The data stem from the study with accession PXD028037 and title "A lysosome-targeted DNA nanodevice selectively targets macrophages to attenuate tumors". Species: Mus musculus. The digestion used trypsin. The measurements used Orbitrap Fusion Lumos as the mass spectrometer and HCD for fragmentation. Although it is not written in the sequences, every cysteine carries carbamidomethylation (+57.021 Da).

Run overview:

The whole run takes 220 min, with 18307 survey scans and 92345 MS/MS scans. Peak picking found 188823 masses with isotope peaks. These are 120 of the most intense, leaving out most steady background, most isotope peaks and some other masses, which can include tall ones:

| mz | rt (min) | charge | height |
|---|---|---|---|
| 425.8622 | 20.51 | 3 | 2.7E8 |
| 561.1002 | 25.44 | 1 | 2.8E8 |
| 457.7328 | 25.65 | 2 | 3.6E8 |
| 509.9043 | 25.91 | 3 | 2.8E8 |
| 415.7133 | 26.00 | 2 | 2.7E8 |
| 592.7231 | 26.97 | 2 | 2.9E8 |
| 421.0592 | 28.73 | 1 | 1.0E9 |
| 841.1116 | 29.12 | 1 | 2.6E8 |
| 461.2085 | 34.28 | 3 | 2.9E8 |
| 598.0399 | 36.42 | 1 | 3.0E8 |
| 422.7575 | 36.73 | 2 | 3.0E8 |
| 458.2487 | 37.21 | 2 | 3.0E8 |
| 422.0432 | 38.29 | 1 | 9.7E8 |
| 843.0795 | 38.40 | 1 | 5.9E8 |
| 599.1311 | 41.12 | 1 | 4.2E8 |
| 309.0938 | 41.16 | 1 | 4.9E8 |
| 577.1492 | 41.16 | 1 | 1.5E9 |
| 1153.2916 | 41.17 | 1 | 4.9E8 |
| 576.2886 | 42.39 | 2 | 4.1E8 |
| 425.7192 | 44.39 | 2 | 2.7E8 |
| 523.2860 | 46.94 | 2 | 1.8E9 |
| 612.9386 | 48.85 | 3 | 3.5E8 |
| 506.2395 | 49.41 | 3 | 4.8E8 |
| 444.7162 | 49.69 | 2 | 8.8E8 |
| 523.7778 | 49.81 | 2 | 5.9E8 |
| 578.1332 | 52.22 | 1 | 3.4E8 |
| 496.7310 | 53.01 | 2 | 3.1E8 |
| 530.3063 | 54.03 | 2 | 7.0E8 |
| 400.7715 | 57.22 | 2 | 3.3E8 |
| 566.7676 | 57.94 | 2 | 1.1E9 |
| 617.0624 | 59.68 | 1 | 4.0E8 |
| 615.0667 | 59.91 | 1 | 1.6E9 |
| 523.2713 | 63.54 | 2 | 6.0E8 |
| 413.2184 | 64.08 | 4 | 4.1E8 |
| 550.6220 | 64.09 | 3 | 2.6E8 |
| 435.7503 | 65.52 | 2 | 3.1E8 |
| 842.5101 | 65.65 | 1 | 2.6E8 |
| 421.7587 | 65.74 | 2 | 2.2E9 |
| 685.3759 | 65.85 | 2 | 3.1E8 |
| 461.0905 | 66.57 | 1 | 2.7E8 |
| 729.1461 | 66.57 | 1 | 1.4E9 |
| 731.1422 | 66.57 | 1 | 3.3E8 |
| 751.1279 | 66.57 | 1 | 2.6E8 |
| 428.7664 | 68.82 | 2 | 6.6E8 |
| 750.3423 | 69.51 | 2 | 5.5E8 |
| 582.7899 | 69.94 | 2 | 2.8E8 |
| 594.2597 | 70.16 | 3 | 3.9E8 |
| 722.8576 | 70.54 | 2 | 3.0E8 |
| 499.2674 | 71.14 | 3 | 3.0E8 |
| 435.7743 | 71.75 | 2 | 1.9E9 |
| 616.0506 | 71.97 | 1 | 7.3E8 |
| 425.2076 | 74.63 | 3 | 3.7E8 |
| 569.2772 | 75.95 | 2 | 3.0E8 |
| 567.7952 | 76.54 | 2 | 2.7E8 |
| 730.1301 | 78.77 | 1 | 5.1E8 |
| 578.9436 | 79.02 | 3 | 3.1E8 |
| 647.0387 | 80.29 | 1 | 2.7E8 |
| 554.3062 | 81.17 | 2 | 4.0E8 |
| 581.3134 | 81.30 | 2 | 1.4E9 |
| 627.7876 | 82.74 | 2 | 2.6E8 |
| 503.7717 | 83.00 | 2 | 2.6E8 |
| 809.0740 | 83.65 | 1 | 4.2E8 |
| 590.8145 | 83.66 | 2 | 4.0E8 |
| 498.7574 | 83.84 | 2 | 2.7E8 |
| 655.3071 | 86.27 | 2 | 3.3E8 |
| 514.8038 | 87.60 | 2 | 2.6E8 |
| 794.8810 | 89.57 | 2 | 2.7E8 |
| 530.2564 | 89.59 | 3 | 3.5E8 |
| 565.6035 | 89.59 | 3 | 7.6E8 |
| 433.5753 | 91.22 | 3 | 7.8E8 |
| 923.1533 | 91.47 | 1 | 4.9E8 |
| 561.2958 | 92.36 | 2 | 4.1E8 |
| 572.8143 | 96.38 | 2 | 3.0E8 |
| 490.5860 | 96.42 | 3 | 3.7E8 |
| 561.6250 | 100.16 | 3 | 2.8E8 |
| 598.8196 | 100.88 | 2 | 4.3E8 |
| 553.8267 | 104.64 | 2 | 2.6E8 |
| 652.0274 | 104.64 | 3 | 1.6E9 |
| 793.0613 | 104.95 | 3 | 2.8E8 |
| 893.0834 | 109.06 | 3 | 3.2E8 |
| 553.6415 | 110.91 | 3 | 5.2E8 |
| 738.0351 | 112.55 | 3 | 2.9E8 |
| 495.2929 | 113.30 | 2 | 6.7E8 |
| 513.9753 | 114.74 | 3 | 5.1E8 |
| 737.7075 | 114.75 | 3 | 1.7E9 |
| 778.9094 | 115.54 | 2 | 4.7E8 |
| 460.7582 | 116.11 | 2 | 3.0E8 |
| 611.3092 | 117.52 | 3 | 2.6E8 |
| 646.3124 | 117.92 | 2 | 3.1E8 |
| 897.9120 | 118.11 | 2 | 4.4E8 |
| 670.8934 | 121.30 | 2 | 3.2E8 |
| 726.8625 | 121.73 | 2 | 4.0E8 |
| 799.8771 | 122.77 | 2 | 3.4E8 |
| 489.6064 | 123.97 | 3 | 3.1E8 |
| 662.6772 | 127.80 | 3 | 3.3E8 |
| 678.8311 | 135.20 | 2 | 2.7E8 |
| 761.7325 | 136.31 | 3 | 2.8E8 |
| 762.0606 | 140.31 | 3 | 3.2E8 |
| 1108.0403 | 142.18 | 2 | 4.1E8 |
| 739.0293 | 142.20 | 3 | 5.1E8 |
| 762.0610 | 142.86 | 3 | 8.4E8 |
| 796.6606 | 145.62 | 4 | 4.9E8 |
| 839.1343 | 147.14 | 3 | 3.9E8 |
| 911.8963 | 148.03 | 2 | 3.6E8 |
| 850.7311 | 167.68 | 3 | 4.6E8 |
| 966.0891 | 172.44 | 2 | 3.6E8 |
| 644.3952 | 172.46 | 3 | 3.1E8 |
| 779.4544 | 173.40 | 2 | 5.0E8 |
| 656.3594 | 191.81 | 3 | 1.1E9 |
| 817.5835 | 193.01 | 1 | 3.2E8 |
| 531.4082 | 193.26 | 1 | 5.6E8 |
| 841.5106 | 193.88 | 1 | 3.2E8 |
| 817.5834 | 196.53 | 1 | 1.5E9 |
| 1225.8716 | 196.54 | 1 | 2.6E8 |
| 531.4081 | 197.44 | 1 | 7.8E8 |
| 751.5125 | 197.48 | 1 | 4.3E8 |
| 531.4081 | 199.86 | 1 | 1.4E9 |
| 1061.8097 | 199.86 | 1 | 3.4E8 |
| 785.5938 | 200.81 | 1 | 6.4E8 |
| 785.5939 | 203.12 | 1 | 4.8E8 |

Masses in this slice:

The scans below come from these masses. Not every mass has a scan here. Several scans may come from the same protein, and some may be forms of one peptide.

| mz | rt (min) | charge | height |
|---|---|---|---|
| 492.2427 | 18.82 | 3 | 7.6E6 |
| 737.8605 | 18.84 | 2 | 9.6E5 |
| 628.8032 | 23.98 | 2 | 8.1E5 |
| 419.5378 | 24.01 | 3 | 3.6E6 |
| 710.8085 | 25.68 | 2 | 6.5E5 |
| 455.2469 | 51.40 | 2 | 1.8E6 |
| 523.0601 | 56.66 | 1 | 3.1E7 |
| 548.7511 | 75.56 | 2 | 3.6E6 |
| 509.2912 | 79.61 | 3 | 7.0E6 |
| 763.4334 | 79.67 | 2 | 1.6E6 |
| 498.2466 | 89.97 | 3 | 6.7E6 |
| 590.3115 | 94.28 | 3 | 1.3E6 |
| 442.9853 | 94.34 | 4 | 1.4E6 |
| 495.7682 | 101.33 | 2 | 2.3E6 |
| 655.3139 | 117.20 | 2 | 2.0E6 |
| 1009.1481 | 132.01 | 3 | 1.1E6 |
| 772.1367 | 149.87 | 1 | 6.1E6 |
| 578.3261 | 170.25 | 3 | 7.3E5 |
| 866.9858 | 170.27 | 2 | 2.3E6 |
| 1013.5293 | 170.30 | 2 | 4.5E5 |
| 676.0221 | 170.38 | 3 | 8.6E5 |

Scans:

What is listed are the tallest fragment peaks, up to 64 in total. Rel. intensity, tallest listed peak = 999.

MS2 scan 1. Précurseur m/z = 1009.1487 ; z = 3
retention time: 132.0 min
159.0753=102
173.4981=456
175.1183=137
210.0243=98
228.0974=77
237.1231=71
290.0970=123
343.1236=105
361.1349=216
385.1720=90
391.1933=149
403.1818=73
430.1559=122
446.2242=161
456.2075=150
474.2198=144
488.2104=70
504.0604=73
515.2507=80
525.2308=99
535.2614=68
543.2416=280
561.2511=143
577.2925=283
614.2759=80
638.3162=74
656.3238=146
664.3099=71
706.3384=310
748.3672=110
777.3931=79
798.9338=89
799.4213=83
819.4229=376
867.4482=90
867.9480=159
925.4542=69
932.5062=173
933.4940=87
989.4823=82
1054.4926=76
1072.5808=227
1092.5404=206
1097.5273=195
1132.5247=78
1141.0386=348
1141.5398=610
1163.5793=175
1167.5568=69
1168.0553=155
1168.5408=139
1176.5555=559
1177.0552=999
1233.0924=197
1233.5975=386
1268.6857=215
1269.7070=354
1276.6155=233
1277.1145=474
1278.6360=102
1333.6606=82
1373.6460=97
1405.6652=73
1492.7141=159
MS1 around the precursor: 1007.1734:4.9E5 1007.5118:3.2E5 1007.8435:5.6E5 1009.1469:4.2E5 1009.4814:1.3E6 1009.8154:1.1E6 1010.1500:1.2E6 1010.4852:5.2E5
Call: ASSDLSIASSEEDKLSQNACILESVSER, 99%
From: STE20-like serine/threonine-protein kinase (Slk, O54988)
Identified fragments:
  159.0753 b2
  175.1183 y1
  228.0974 b3-H2O
  237.1231 y4-NH3(2+)
  290.0970 internal-SSD
  343.1236 b4-H2O
  361.1349 b4
  391.1933 y3
  403.1818 internal-SSDL
  446.2242 a5
  456.2075 b5-H2O
  474.2198 b5
  543.2416 b6-H2O
  561.2511 b6
  577.2925 y5
  656.3238 b7-H2O
  706.3384 y6
  819.4229 y7
  867.4482 y15(2+)
  867.9480 y15(2+)+i
  932.5062 y8
  989.4823 y17(2+)
  1092.5404 y9
  1097.5273 y19(2+)
  1132.5247 y20-NH3(2+)
  1141.0386 y20(2+)
  1141.5398 y20(2+)+i
  1163.5793 y10
  1167.5568 y21-H2O(2+)
  1168.0553 y21-NH3(2+)
  1176.5555 y21(2+)
  1177.0552 y21(2+)+i
  1233.0924 y22(2+)
  1233.5975 y22(2+)+i
  1276.6155 y23(2+)
  1277.1145 y23(2+)+i
  1405.6652 y12
  1492.7141 y13

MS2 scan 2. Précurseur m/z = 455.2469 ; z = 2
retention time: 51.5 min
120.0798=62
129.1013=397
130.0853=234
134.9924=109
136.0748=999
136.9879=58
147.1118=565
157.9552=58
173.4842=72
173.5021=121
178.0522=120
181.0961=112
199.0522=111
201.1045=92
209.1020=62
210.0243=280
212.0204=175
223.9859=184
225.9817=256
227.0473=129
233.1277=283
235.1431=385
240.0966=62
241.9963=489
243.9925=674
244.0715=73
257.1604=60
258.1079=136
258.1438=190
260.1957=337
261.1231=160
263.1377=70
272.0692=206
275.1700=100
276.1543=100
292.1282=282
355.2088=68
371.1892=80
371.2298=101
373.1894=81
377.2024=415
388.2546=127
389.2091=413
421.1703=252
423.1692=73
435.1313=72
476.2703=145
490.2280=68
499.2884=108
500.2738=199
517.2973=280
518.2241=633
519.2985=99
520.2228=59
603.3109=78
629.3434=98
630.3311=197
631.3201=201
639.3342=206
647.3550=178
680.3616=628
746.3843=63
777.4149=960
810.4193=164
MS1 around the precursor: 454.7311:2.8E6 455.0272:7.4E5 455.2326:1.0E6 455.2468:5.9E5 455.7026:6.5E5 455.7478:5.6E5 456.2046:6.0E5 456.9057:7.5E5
Call: VYQMLQK, 99%
From: Receptor-interacting serine/threonine-protein kinase 1 (Ripk1, Q60855)
Identified fragments:
  129.1013 y1-H2O
  130.0853 y1-NH3
  136.0748 immonium Y
  147.1118 y1
  235.1431 a2
  257.1604 y2-H2O
  258.1438 y2-NH3
  263.1377 b2
  275.1700 y2
  371.2298 y3-NH3
  373.1894 b3-H2O
  388.2546 y3
  423.1692 internal-YQM
  519.2985 y4
  630.3311 y5-NH3
  647.3550 y5
  810.4193 y6

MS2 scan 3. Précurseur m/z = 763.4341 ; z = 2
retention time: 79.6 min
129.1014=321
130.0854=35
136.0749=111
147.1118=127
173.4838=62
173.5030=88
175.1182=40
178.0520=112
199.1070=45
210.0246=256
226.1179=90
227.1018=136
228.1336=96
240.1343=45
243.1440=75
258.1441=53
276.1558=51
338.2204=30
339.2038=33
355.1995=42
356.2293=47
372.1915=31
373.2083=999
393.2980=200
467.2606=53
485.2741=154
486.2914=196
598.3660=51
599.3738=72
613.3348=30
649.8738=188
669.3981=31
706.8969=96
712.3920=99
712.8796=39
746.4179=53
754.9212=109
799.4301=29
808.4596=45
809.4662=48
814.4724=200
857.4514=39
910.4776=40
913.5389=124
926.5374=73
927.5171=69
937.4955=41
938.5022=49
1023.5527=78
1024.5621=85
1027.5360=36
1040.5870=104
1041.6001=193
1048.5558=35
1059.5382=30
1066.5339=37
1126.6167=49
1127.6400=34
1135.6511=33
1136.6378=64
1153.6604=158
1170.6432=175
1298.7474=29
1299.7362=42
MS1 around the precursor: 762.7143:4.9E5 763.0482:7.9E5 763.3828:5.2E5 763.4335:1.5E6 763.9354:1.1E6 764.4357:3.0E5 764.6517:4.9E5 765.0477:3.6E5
Call: INKEQVSQLLPEK, 99%
From: Deoxynucleoside triphosphate triphosphohydrolase SAMHD1 (Samhd1, Q60710)
Identified fragments:
  129.1014 y1-H2O
  130.0854 y1-NH3
  147.1118 y1
  199.1070 internal-PE-CO
  227.1018 internal-PE
  228.1336 b2
  243.1440 internal-NK
  258.1441 y2-H2O
  276.1558 y2
  338.2204 b3-H2O
  339.2038 b3-NH3
  355.1995 y3-H2O
  356.2293 b3
  372.1915 internal-NKE
  373.2083 y3
  467.2606 b4-H2O
  485.2741 b4
  486.2914 y4
  599.3738 y5
  613.3348 b5
  649.8738 y11(2+)
  706.8969 y12(2+)
  712.3920 b6
  754.9212 precursor-NH3(2+)
  799.4301 b7
  814.4724 y7
  910.4776 b8-NH3
  913.5389 y8
  1023.5527 b9-NH3
  1024.5621 y9-NH3
  1040.5870 b9
  1041.6001 y9
  1135.6511 b10-H2O
  1136.6378 b10-NH3
  1153.6604 b10
  1170.6432 y10
  1298.7474 y11

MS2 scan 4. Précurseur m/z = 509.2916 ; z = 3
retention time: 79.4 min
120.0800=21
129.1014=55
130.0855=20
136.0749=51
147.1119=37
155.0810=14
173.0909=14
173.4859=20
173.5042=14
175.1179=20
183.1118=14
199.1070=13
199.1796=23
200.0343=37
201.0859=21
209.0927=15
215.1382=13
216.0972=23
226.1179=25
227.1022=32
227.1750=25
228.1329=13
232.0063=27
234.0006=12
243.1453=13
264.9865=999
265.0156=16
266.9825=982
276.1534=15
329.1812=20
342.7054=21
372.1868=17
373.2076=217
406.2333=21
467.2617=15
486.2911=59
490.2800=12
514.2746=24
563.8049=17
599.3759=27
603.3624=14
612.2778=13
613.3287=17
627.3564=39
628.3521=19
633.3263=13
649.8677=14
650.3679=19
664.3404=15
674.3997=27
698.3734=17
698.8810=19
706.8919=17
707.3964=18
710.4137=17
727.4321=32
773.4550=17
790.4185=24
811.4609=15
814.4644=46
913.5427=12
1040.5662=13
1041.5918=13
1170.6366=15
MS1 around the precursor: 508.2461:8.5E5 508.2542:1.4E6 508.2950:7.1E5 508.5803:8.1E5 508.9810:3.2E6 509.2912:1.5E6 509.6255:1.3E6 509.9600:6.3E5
The same neutral mass as scan 3, at another charge and at about the same time. The peaks in common include scan 3's y4, y5, y7, y8, y9, y10, y11(2+) and y12(2+).
Call: INKEQVSQLLPEK, 99%
From: Deoxynucleoside triphosphate triphosphohydrolase SAMHD1 (Samhd1, Q60710)
Identified fragments:
  129.1014 y1-H2O
  130.0855 y1-NH3
  147.1119 y1
  228.1329 b2
  276.1534 y2
  373.2076 y3
  467.2617 b4-H2O
  486.2911 y4
  599.3759 y5
  613.3287 b5
  649.8677 y11(2+)
  650.3679 y11(2+)+i
  698.3734 y12-NH3(2+)
  698.8810 y12-NH3(2+)+i
  706.8919 y12(2+)
  707.3964 y12(2+)+i
  710.4137 y6-NH3
  727.4321 y6
  814.4644 y7
  913.5427 y8
  1040.5662 b9
  1041.5918 y9
  1170.6366 y10

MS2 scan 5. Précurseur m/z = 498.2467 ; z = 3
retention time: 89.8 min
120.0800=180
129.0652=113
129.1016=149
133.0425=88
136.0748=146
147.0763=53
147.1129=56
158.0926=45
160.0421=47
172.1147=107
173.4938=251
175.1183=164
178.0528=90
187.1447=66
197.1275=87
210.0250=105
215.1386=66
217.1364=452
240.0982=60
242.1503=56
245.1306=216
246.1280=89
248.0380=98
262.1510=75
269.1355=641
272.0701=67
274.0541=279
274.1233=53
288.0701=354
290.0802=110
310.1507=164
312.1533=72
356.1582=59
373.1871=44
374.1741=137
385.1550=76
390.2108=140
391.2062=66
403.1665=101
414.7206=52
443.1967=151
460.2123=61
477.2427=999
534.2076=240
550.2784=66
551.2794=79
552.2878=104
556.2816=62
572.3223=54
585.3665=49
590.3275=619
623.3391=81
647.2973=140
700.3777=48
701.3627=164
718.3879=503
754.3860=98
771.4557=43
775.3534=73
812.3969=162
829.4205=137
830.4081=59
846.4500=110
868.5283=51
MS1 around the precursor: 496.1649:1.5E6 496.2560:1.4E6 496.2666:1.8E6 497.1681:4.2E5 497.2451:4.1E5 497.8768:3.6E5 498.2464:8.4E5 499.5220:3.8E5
Call: MIECIQQLSQSR, 99%
From: Deoxynucleoside triphosphate triphosphohydrolase SAMHD1 (Samhd1, Q60710)
Identified fragments:
  133.0425 immonium C(cam)
  158.0926 y1-NH3
  175.1183 y1
  217.1364 a2
  242.1503 internal-IQ
  245.1306 b2
  246.1280 internal-CI-CO
  262.1510 y2
  272.0701 internal-EC-H2O
  274.1233 internal-CI
  290.0802 internal-EC
  356.1582 b3-H2O
  373.1871 y3-NH3
  374.1741 b3
  385.1550 internal-IEC-H2O
  390.2108 y3
  403.1665 internal-IEC
  414.7206 y7-H2O(2+)
  460.2123 y4-NH3
  477.2427 y4
  534.2076 b4
  551.2794 y9-H2O(2+)
  572.3223 y5-H2O
  590.3275 y5
  647.2973 b5
  700.3777 y6-H2O
  701.3627 y6-NH3
  718.3879 y6
  775.3534 b6
  829.4205 y7-NH3
  846.4500 y7

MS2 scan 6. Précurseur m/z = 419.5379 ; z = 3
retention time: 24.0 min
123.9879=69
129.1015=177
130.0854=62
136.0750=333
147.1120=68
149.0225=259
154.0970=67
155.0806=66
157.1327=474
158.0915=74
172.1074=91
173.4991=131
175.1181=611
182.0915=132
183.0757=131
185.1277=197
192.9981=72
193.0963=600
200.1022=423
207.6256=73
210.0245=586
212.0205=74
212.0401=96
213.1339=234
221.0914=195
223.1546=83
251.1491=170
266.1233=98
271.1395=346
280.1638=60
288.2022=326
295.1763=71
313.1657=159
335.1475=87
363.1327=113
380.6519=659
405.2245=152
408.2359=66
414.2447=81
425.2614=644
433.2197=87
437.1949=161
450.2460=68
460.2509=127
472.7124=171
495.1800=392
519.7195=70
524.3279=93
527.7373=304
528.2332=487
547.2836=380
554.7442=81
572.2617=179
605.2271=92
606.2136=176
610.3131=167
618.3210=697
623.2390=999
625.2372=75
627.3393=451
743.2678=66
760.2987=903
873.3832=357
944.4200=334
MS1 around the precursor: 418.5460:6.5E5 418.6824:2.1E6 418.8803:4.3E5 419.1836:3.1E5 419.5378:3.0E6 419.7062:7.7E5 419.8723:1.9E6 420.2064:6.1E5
Call: LAQALHQCCR, 99%
From: Receptor-interacting serine/threonine-protein kinase 1 (Ripk1, Q60855)
Identified fragments:
  157.1327 a2
  158.0915 y1-NH3
  172.1074 internal-AQ-CO
  175.1181 y1
  185.1277 b2
  200.1022 internal-AQ
  223.1546 internal-LH-CO
  251.1491 internal-LH
  266.1233 internal-HQ
  271.1395 internal-AQA
  295.1763 b3-H2O
  335.1475 y2
  380.6519 y5(2+)
  437.1949 y6(2+)
  450.2460 internal-QALH
  472.7124 y7(2+)
  495.1800 y3
  528.2332 y8-NH3(2+)
  572.2617 y9(2+)
  605.2271 y4-H2O
  606.2136 y4-NH3
  623.2390 y4
  743.2678 y5-NH3
  760.2987 y5
  873.3832 y6
  944.4200 y7

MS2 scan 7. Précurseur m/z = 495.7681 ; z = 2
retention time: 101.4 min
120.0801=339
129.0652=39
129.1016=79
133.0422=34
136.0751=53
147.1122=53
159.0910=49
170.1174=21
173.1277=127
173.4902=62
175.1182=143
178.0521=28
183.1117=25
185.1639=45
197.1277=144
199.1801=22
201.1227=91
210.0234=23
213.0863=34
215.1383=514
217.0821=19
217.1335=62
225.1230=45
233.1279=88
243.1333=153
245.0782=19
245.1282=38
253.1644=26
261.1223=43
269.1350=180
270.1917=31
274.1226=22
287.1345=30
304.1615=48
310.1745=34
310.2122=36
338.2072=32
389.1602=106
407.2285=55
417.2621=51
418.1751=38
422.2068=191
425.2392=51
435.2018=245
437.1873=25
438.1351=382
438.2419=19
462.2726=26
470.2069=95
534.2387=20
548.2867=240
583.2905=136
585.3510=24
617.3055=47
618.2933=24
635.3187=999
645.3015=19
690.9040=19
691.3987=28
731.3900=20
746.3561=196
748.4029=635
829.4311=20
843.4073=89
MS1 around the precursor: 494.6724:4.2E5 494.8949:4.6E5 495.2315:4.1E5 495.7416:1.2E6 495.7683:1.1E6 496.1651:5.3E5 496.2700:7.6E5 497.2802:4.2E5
Call: EIISLMER, 99%
From: Receptor-interacting serine/threonine-protein kinase 1 (Ripk1, Q60855)
Identified fragments:
  173.1277 internal-IS-CO
  175.1182 y1
  183.1117 internal-IS-H2O
  201.1227 internal-IS
  215.1383 a2
  225.1230 b2-H2O
  243.1333 b2
  287.1345 y2-NH3
  304.1615 y2
  338.2072 b3-H2O
  418.1751 y3-NH3
  425.2392 b4-H2O
  435.2018 y3
  548.2867 y4
  617.3055 y5-H2O
  618.2933 y5-NH3
  635.3187 y5
  748.4029 y6

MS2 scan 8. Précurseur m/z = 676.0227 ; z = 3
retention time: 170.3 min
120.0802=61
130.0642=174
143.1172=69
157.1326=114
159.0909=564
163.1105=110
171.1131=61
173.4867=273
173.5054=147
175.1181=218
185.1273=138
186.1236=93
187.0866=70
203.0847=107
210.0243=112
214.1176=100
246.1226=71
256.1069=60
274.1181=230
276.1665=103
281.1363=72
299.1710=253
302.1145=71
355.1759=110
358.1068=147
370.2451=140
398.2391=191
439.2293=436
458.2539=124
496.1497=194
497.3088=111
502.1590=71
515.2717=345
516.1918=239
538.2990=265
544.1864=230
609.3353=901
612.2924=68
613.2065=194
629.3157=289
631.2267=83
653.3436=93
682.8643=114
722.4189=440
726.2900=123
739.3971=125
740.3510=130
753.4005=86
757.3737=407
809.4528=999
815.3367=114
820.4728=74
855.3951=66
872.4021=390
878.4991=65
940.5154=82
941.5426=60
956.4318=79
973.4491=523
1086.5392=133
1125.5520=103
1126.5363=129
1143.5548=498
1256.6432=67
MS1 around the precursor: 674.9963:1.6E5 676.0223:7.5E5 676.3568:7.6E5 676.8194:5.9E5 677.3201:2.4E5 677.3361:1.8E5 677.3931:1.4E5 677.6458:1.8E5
Call: LANVVSWIGLTDQNGPWR, 99%
From: C-type lectin domain family 10 member A (Clec10a, P49300)
Identified fragments:
  143.1172 internal-IG-CO
  157.1326 a2
  159.0909 immonium W
  171.1131 internal-IG
  175.1181 y1
  185.1273 b2
  186.1236 internal-NV-CO
  214.1176 internal-NV
  246.1226 internal-SW-CO
  256.1069 internal-SW-H2O
  274.1181 internal-SW
  299.1710 b3
  370.2451 a4
  398.2391 b4
  458.2539 y3
  497.3088 b5
  515.2717 y4
  612.2924 y5-NH3
  629.3157 y5
  740.3510 y6-NH3
  753.4005 b7-NH3
  757.3737 y6
  872.4021 y7
  940.5154 b9
  956.4318 y8-NH3
  973.4491 y8
  1086.5392 y9
  1125.5520 y10-H2O
  1126.5363 y10-NH3
  1143.5548 y10
  1256.6432 y11

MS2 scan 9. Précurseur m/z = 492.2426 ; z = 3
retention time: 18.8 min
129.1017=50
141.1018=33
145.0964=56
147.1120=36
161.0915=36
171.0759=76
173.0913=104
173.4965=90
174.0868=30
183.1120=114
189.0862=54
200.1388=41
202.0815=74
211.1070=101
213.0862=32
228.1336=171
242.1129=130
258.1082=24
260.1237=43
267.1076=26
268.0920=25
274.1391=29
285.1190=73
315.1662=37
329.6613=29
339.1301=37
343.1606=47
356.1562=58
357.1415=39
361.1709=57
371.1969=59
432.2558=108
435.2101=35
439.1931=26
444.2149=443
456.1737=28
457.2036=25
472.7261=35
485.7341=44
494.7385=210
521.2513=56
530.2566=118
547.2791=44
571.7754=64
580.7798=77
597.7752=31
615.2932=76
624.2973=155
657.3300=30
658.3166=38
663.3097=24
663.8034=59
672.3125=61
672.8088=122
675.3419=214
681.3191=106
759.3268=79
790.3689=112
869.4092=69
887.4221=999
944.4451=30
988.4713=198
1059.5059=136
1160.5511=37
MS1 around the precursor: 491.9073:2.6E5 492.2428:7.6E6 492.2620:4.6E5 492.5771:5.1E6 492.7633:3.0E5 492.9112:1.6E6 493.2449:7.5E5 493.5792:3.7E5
Call: INSTATPDQDREK, 99%
From: STE20-like serine/threonine-protein kinase (Slk, O54988)
Identified fragments:
  129.1017 y1-H2O
  145.0964 internal-TA-CO
  147.1120 y1
  161.0915 internal-ST-CO
  171.0759 internal-ST-H2O
  173.0913 internal-TA
  174.0868 internal-NS-CO
  189.0862 internal-ST
  200.1388 a2
  202.0815 internal-NS
  211.1070 b2-NH3
  213.0862 internal-PD
  228.1336 b2
  242.1129 internal-STA-H2O
  260.1237 internal-STA
  274.1391 internal-TAT
  315.1662 b3
  329.6613 y5-NH3(2+)
  361.1709 internal-STAT
  432.2558 y3
  435.2101 y7-H2O(2+)
  444.2149 y7(2+)
  456.1737 internal-PDQD
  485.7341 y8-H2O(2+)
  494.7385 y8(2+)
  521.2513 y9-H2O(2+)
  530.2566 y9(2+)
  547.2791 y4
  571.7754 y10-H2O(2+)
  580.7798 y10(2+)
  615.2932 y11-H2O(2+)
  624.2973 y11(2+)
  657.3300 y5-H2O
  658.3166 y5-NH3
  672.3125 y12-H2O(2+)
  672.8088 y12-NH3(2+)
  675.3419 y5
  681.3191 y12(2+)
  790.3689 y6
  869.4092 y7-H2O
  887.4221 y7
  988.4713 y8
  1059.5059 y9
  1160.5511 y10

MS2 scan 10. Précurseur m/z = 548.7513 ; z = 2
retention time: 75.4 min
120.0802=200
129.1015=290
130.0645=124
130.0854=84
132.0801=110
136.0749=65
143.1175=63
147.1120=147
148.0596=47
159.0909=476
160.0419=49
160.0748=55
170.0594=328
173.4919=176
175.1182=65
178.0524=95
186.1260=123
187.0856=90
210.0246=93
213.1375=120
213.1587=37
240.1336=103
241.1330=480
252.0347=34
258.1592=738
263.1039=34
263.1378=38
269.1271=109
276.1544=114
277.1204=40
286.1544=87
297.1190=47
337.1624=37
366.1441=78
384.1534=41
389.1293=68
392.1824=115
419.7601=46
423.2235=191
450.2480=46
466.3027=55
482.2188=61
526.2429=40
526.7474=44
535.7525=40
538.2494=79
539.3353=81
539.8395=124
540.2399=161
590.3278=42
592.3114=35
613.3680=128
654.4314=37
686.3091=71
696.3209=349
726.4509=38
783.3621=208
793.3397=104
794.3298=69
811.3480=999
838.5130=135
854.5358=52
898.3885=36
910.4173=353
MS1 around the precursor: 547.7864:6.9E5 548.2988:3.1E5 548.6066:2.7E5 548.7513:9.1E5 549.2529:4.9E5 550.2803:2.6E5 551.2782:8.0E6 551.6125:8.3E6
Call: WVDGTDFEK, 99%
From: C-type lectin domain family 10 member A (Clec10a, P49300)
Identified fragments:
  120.0802 immonium F
  129.1015 y1-H2O
  130.0854 y1-NH3
  147.1120 y1
  159.0909 immonium W
  258.1592 a2
  263.1039 internal-DF
  276.1544 y2
  277.1204 internal-FE
  286.1544 b2
  389.1293 internal-DGTD
  423.2235 y3
  538.2494 y4
  540.2399 precursor-NH3(2+)
  696.3209 y6
  793.3397 y7-H2O
  794.3298 y7-NH3
  811.3480 y7
  910.4173 y8

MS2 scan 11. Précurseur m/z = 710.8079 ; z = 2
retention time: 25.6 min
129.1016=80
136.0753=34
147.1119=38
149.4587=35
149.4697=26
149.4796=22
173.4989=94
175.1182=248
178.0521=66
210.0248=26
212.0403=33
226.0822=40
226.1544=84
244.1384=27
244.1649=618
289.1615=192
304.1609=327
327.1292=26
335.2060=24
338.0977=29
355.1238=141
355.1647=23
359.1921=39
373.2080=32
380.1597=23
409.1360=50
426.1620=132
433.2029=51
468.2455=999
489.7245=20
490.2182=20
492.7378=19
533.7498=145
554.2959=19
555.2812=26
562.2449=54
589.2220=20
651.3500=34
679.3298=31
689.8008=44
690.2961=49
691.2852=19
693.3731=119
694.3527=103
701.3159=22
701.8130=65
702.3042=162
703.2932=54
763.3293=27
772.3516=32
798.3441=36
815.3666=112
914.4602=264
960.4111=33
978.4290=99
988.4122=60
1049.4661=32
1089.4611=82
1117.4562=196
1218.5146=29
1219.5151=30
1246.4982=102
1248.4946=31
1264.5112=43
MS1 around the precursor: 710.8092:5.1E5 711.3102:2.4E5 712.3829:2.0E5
Call: [Gln->pyro-Glu]-QNEAYNREEER, 99%
From: Receptor-interacting serine/threonine-protein kinase 1 (Ripk1, Q60855)
Identified fragments:
  136.0753 immonium Y
  175.1182 y1
  226.0822 b2
  304.1609 y2
  327.1292 a3
  338.0977 b3-NH3
  355.1238 b3
  409.1360 b4-NH3
  426.1620 b4
  433.2029 y3
  533.7498 y8(2+)
  562.2449 y4
  589.2220 b5
  701.3159 y5-NH3
  815.3666 y6-NH3
  960.4111 a8
  978.4290 y7-NH3
  988.4122 b8
  1049.4661 y8-NH3
  1089.4611 a9
  1117.4562 b9
  1246.4982 b10

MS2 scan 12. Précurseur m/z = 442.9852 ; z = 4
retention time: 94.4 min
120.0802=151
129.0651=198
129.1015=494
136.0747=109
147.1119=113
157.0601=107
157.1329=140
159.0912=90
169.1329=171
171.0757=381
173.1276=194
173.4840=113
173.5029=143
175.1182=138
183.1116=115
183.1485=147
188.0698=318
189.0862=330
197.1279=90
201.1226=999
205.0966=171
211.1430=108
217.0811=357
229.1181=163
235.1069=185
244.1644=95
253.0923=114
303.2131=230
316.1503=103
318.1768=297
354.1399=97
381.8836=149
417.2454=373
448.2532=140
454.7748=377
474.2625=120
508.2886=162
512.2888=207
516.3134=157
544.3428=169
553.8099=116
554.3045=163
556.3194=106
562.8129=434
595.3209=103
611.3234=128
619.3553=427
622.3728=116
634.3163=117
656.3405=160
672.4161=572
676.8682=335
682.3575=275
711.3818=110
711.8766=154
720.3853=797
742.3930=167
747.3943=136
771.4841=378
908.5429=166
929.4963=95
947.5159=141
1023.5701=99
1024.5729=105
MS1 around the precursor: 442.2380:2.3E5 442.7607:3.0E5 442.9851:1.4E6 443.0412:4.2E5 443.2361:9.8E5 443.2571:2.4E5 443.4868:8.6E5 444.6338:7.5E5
Call: TDLSDLTDHVQQLRK, 99%
From: C-type lectin domain family 10 member A (Clec10a, P49300)
Identified fragments:
  129.1015 y1-H2O
  147.1119 y1
  189.0862 a2
  217.0811 b2
  303.2131 y2
  316.1503 internal-DLS
  354.1399 internal-TDH
  454.7748 y7(2+)
  512.2888 y8(2+)
  553.8099 y9-H2O(2+)
  554.3045 y9-NH3(2+)
  562.8129 y9(2+)
  619.3553 y10(2+)
  672.4161 y5
  676.8682 y11(2+)
  711.3818 y12-H2O(2+)
  711.8766 y12-NH3(2+)
  720.3853 y12(2+)
  771.4841 y6
  908.5429 y7
  1023.5701 y8
  1024.5729 y8+i
Likely co-fragmented peptide: VKSEEDKIPLLVVGNK (4+), giving y3 318.1768, y4 417.2454, y5 516.3134, b8 929.4963

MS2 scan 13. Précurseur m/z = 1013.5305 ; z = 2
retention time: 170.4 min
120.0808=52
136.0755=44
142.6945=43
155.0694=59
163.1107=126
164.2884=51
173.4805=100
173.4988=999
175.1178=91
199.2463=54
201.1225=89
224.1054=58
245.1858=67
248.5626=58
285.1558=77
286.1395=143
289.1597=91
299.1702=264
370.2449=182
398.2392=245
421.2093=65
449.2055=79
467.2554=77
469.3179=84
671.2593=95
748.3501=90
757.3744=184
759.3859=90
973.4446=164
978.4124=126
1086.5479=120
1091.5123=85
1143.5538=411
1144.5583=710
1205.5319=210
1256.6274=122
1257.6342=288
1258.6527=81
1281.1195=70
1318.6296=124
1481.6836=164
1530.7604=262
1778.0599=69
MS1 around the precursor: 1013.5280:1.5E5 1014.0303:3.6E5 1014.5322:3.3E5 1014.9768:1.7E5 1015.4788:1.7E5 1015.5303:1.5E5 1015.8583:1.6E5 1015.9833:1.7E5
Same neutral mass as scan 8, at another charge and at about the same time. Recurring here: that scan's b3, b4, y1, y6, y8, y9, y10 and y11.
Call: LANVVSWIGLTDQNGPWR, 90%
From: C-type lectin domain family 10 member A (Clec10a, P49300)
Identified fragments:
  175.1178 y1
  285.1558 internal-ANV
  299.1702 b3
  370.2449 a4
  398.2392 b4
  757.3744 y6
  973.4446 y8
  1086.5479 y9
  1143.5538 y10
  1256.6274 y11

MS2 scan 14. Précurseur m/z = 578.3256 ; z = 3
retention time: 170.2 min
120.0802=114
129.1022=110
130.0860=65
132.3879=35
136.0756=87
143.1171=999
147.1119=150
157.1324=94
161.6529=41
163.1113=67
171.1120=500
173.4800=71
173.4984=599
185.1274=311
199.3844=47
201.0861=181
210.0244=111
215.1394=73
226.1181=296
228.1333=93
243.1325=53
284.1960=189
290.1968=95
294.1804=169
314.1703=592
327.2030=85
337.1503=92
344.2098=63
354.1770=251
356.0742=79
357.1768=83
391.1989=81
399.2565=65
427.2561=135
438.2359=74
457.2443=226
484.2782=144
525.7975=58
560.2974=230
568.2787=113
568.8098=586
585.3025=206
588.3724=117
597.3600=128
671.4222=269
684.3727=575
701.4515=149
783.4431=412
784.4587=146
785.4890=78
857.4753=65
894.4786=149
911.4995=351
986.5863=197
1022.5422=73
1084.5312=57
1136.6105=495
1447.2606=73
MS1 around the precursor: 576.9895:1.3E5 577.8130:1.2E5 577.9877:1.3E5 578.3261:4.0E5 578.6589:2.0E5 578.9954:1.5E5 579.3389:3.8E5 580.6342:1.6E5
Call: AVLAELPQQVVQYFK, 99%
From: Copine-2 (Cpne2, P59108)
Identified fragments:
  120.0802 immonium F
  129.1022 y1-H2O
  130.0860 y1-NH3
  136.0756 immonium Y
  143.1171 a2
  147.1119 y1
  157.1324 internal-LA-CO
  171.1120 b2
  185.1274 internal-LA
  201.0861 internal-AE
  215.1394 internal-EL-CO
  226.1181 internal-PQ
  228.1333 internal-QV
  243.1325 internal-EL
  284.1960 b3
  294.1804 y2
  314.1703 internal-LAE
  327.2030 internal-QVV
  354.1770 internal-PQQ
  391.1989 internal-VQY
  427.2561 internal-LAEL
  457.2443 y3
  484.2782 b5
  560.2974 y9-NH3(2+)
  568.2787 y4-NH3
  568.8098 y9(2+)
  585.3025 y4
  597.3600 b6
  684.3727 y5
  783.4431 y6
  894.4786 y7-NH3
  911.4995 y7
  1022.5422 y8-NH3
  1136.6105 y9

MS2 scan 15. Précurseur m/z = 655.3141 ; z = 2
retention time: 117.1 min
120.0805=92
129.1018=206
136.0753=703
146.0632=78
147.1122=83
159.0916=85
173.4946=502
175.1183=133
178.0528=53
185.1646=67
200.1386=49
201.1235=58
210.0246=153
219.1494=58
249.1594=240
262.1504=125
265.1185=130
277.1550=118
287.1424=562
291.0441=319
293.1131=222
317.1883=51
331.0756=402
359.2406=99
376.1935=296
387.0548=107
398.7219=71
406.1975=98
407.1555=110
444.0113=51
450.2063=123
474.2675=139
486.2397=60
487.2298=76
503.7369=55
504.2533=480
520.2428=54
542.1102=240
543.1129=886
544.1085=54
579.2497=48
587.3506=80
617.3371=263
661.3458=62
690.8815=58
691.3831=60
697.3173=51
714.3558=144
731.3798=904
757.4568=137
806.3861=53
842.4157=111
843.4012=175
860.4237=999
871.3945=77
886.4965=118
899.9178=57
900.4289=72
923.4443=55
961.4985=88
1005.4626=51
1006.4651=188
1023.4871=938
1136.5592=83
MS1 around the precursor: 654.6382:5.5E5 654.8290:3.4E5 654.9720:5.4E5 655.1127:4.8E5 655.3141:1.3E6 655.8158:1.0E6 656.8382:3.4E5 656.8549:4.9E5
Call: [Acetyl]-MIYENLQNSR, 99%
From: C-type lectin domain family 10 member A (Clec10a, P49300)
Identified fragments:
  136.0753 immonium Y
  146.0632 a1
  175.1183 y1
  249.1594 internal-IY-CO
  262.1504 y2
  265.1185 internal-YE-CO
  277.1550 internal-IY
  287.1424 b2
  293.1131 internal-YE
  376.1935 y3
  406.1975 internal-IYE
  407.1555 internal-YEN
  450.2063 b3
  486.2397 y4-H2O
  487.2298 y4-NH3
  503.7369 y8-NH3(2+)
  504.2533 y4
  520.2428 internal-IYEN
  579.2497 b4
  617.3371 y5
  714.3558 y6-NH3
  731.3798 y6
  842.4157 y7-H2O
  843.4012 y7-NH3
  860.4237 y7
  1006.4651 y8-NH3
  1023.4871 y8

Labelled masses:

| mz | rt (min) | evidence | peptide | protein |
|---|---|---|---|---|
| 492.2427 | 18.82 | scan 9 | INSTATPDQDREK | Slk |
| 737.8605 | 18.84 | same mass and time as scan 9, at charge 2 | INSTATPDQDREK | Slk |
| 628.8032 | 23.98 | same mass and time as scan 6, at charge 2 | LAQALHQCCR | Ripk1 |
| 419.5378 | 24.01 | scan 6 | LAQALHQCCR | Ripk1 |
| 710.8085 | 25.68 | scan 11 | [Gln->pyro-Glu]-QNEAYNREEER | Ripk1 |
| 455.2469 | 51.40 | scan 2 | VYQMLQK | Ripk1 |
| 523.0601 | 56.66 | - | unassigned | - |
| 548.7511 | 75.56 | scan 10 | WVDGTDFEK | Clec10a |
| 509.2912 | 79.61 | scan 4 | INKEQVSQLLPEK | Samhd1 |
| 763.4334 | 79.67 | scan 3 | INKEQVSQLLPEK | Samhd1 |
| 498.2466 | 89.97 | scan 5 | MIECIQQLSQSR | Samhd1 |
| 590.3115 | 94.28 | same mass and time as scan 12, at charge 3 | TDLSDLTDHVQQLRK | Clec10a |
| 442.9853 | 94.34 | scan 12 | TDLSDLTDHVQQLRK | Clec10a |
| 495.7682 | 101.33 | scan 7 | EIISLMER | Ripk1 |
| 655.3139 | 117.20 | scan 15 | [Acetyl]-MIYENLQNSR | Clec10a |
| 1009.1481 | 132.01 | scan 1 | ASSDLSIASSEEDKLSQNACILESVSER | Slk |
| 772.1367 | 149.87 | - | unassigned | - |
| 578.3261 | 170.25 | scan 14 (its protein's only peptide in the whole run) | AVLAELPQQVVQYFK | Cpne2 (rests on one peptide) |
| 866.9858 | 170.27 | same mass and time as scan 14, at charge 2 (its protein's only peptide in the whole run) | AVLAELPQQVVQYFK | Cpne2 (rests on one peptide) |
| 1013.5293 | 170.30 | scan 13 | LANVVSWIGLTDQNGPWR | Clec10a |
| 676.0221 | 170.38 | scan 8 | LANVVSWIGLTDQNGPWR | Clec10a |

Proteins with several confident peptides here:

- Scans 1 and 9: 2 peptides of STE20-like serine/threonine-protein kinase (Slk, O54988). These scans cover residues 339-366 and 1090-1102 of its 1233 residues.
- Scans 2, 6, 7 and 11: 4 peptides of Receptor-interacting serine/threonine-protein kinase 1 (Ripk1, Q60855). These scans cover residues 260-267, 400-410, 613-619 and 634-643 of its 656 residues.
- Scans 3, 4 and 5: 2 peptides of Deoxynucleoside triphosphate triphosphohydrolase SAMHD1 (Samhd1, Q60710). These scans cover residues 132-143 and 574-586 of its 658 residues.
- Scans 8, 10, 12, 13 and 15: 4 peptides of C-type lectin domain family 10 member A (Clec10a, P49300). These scans cover residues 1-10, 137-151 and 224-250 of its 304 residues.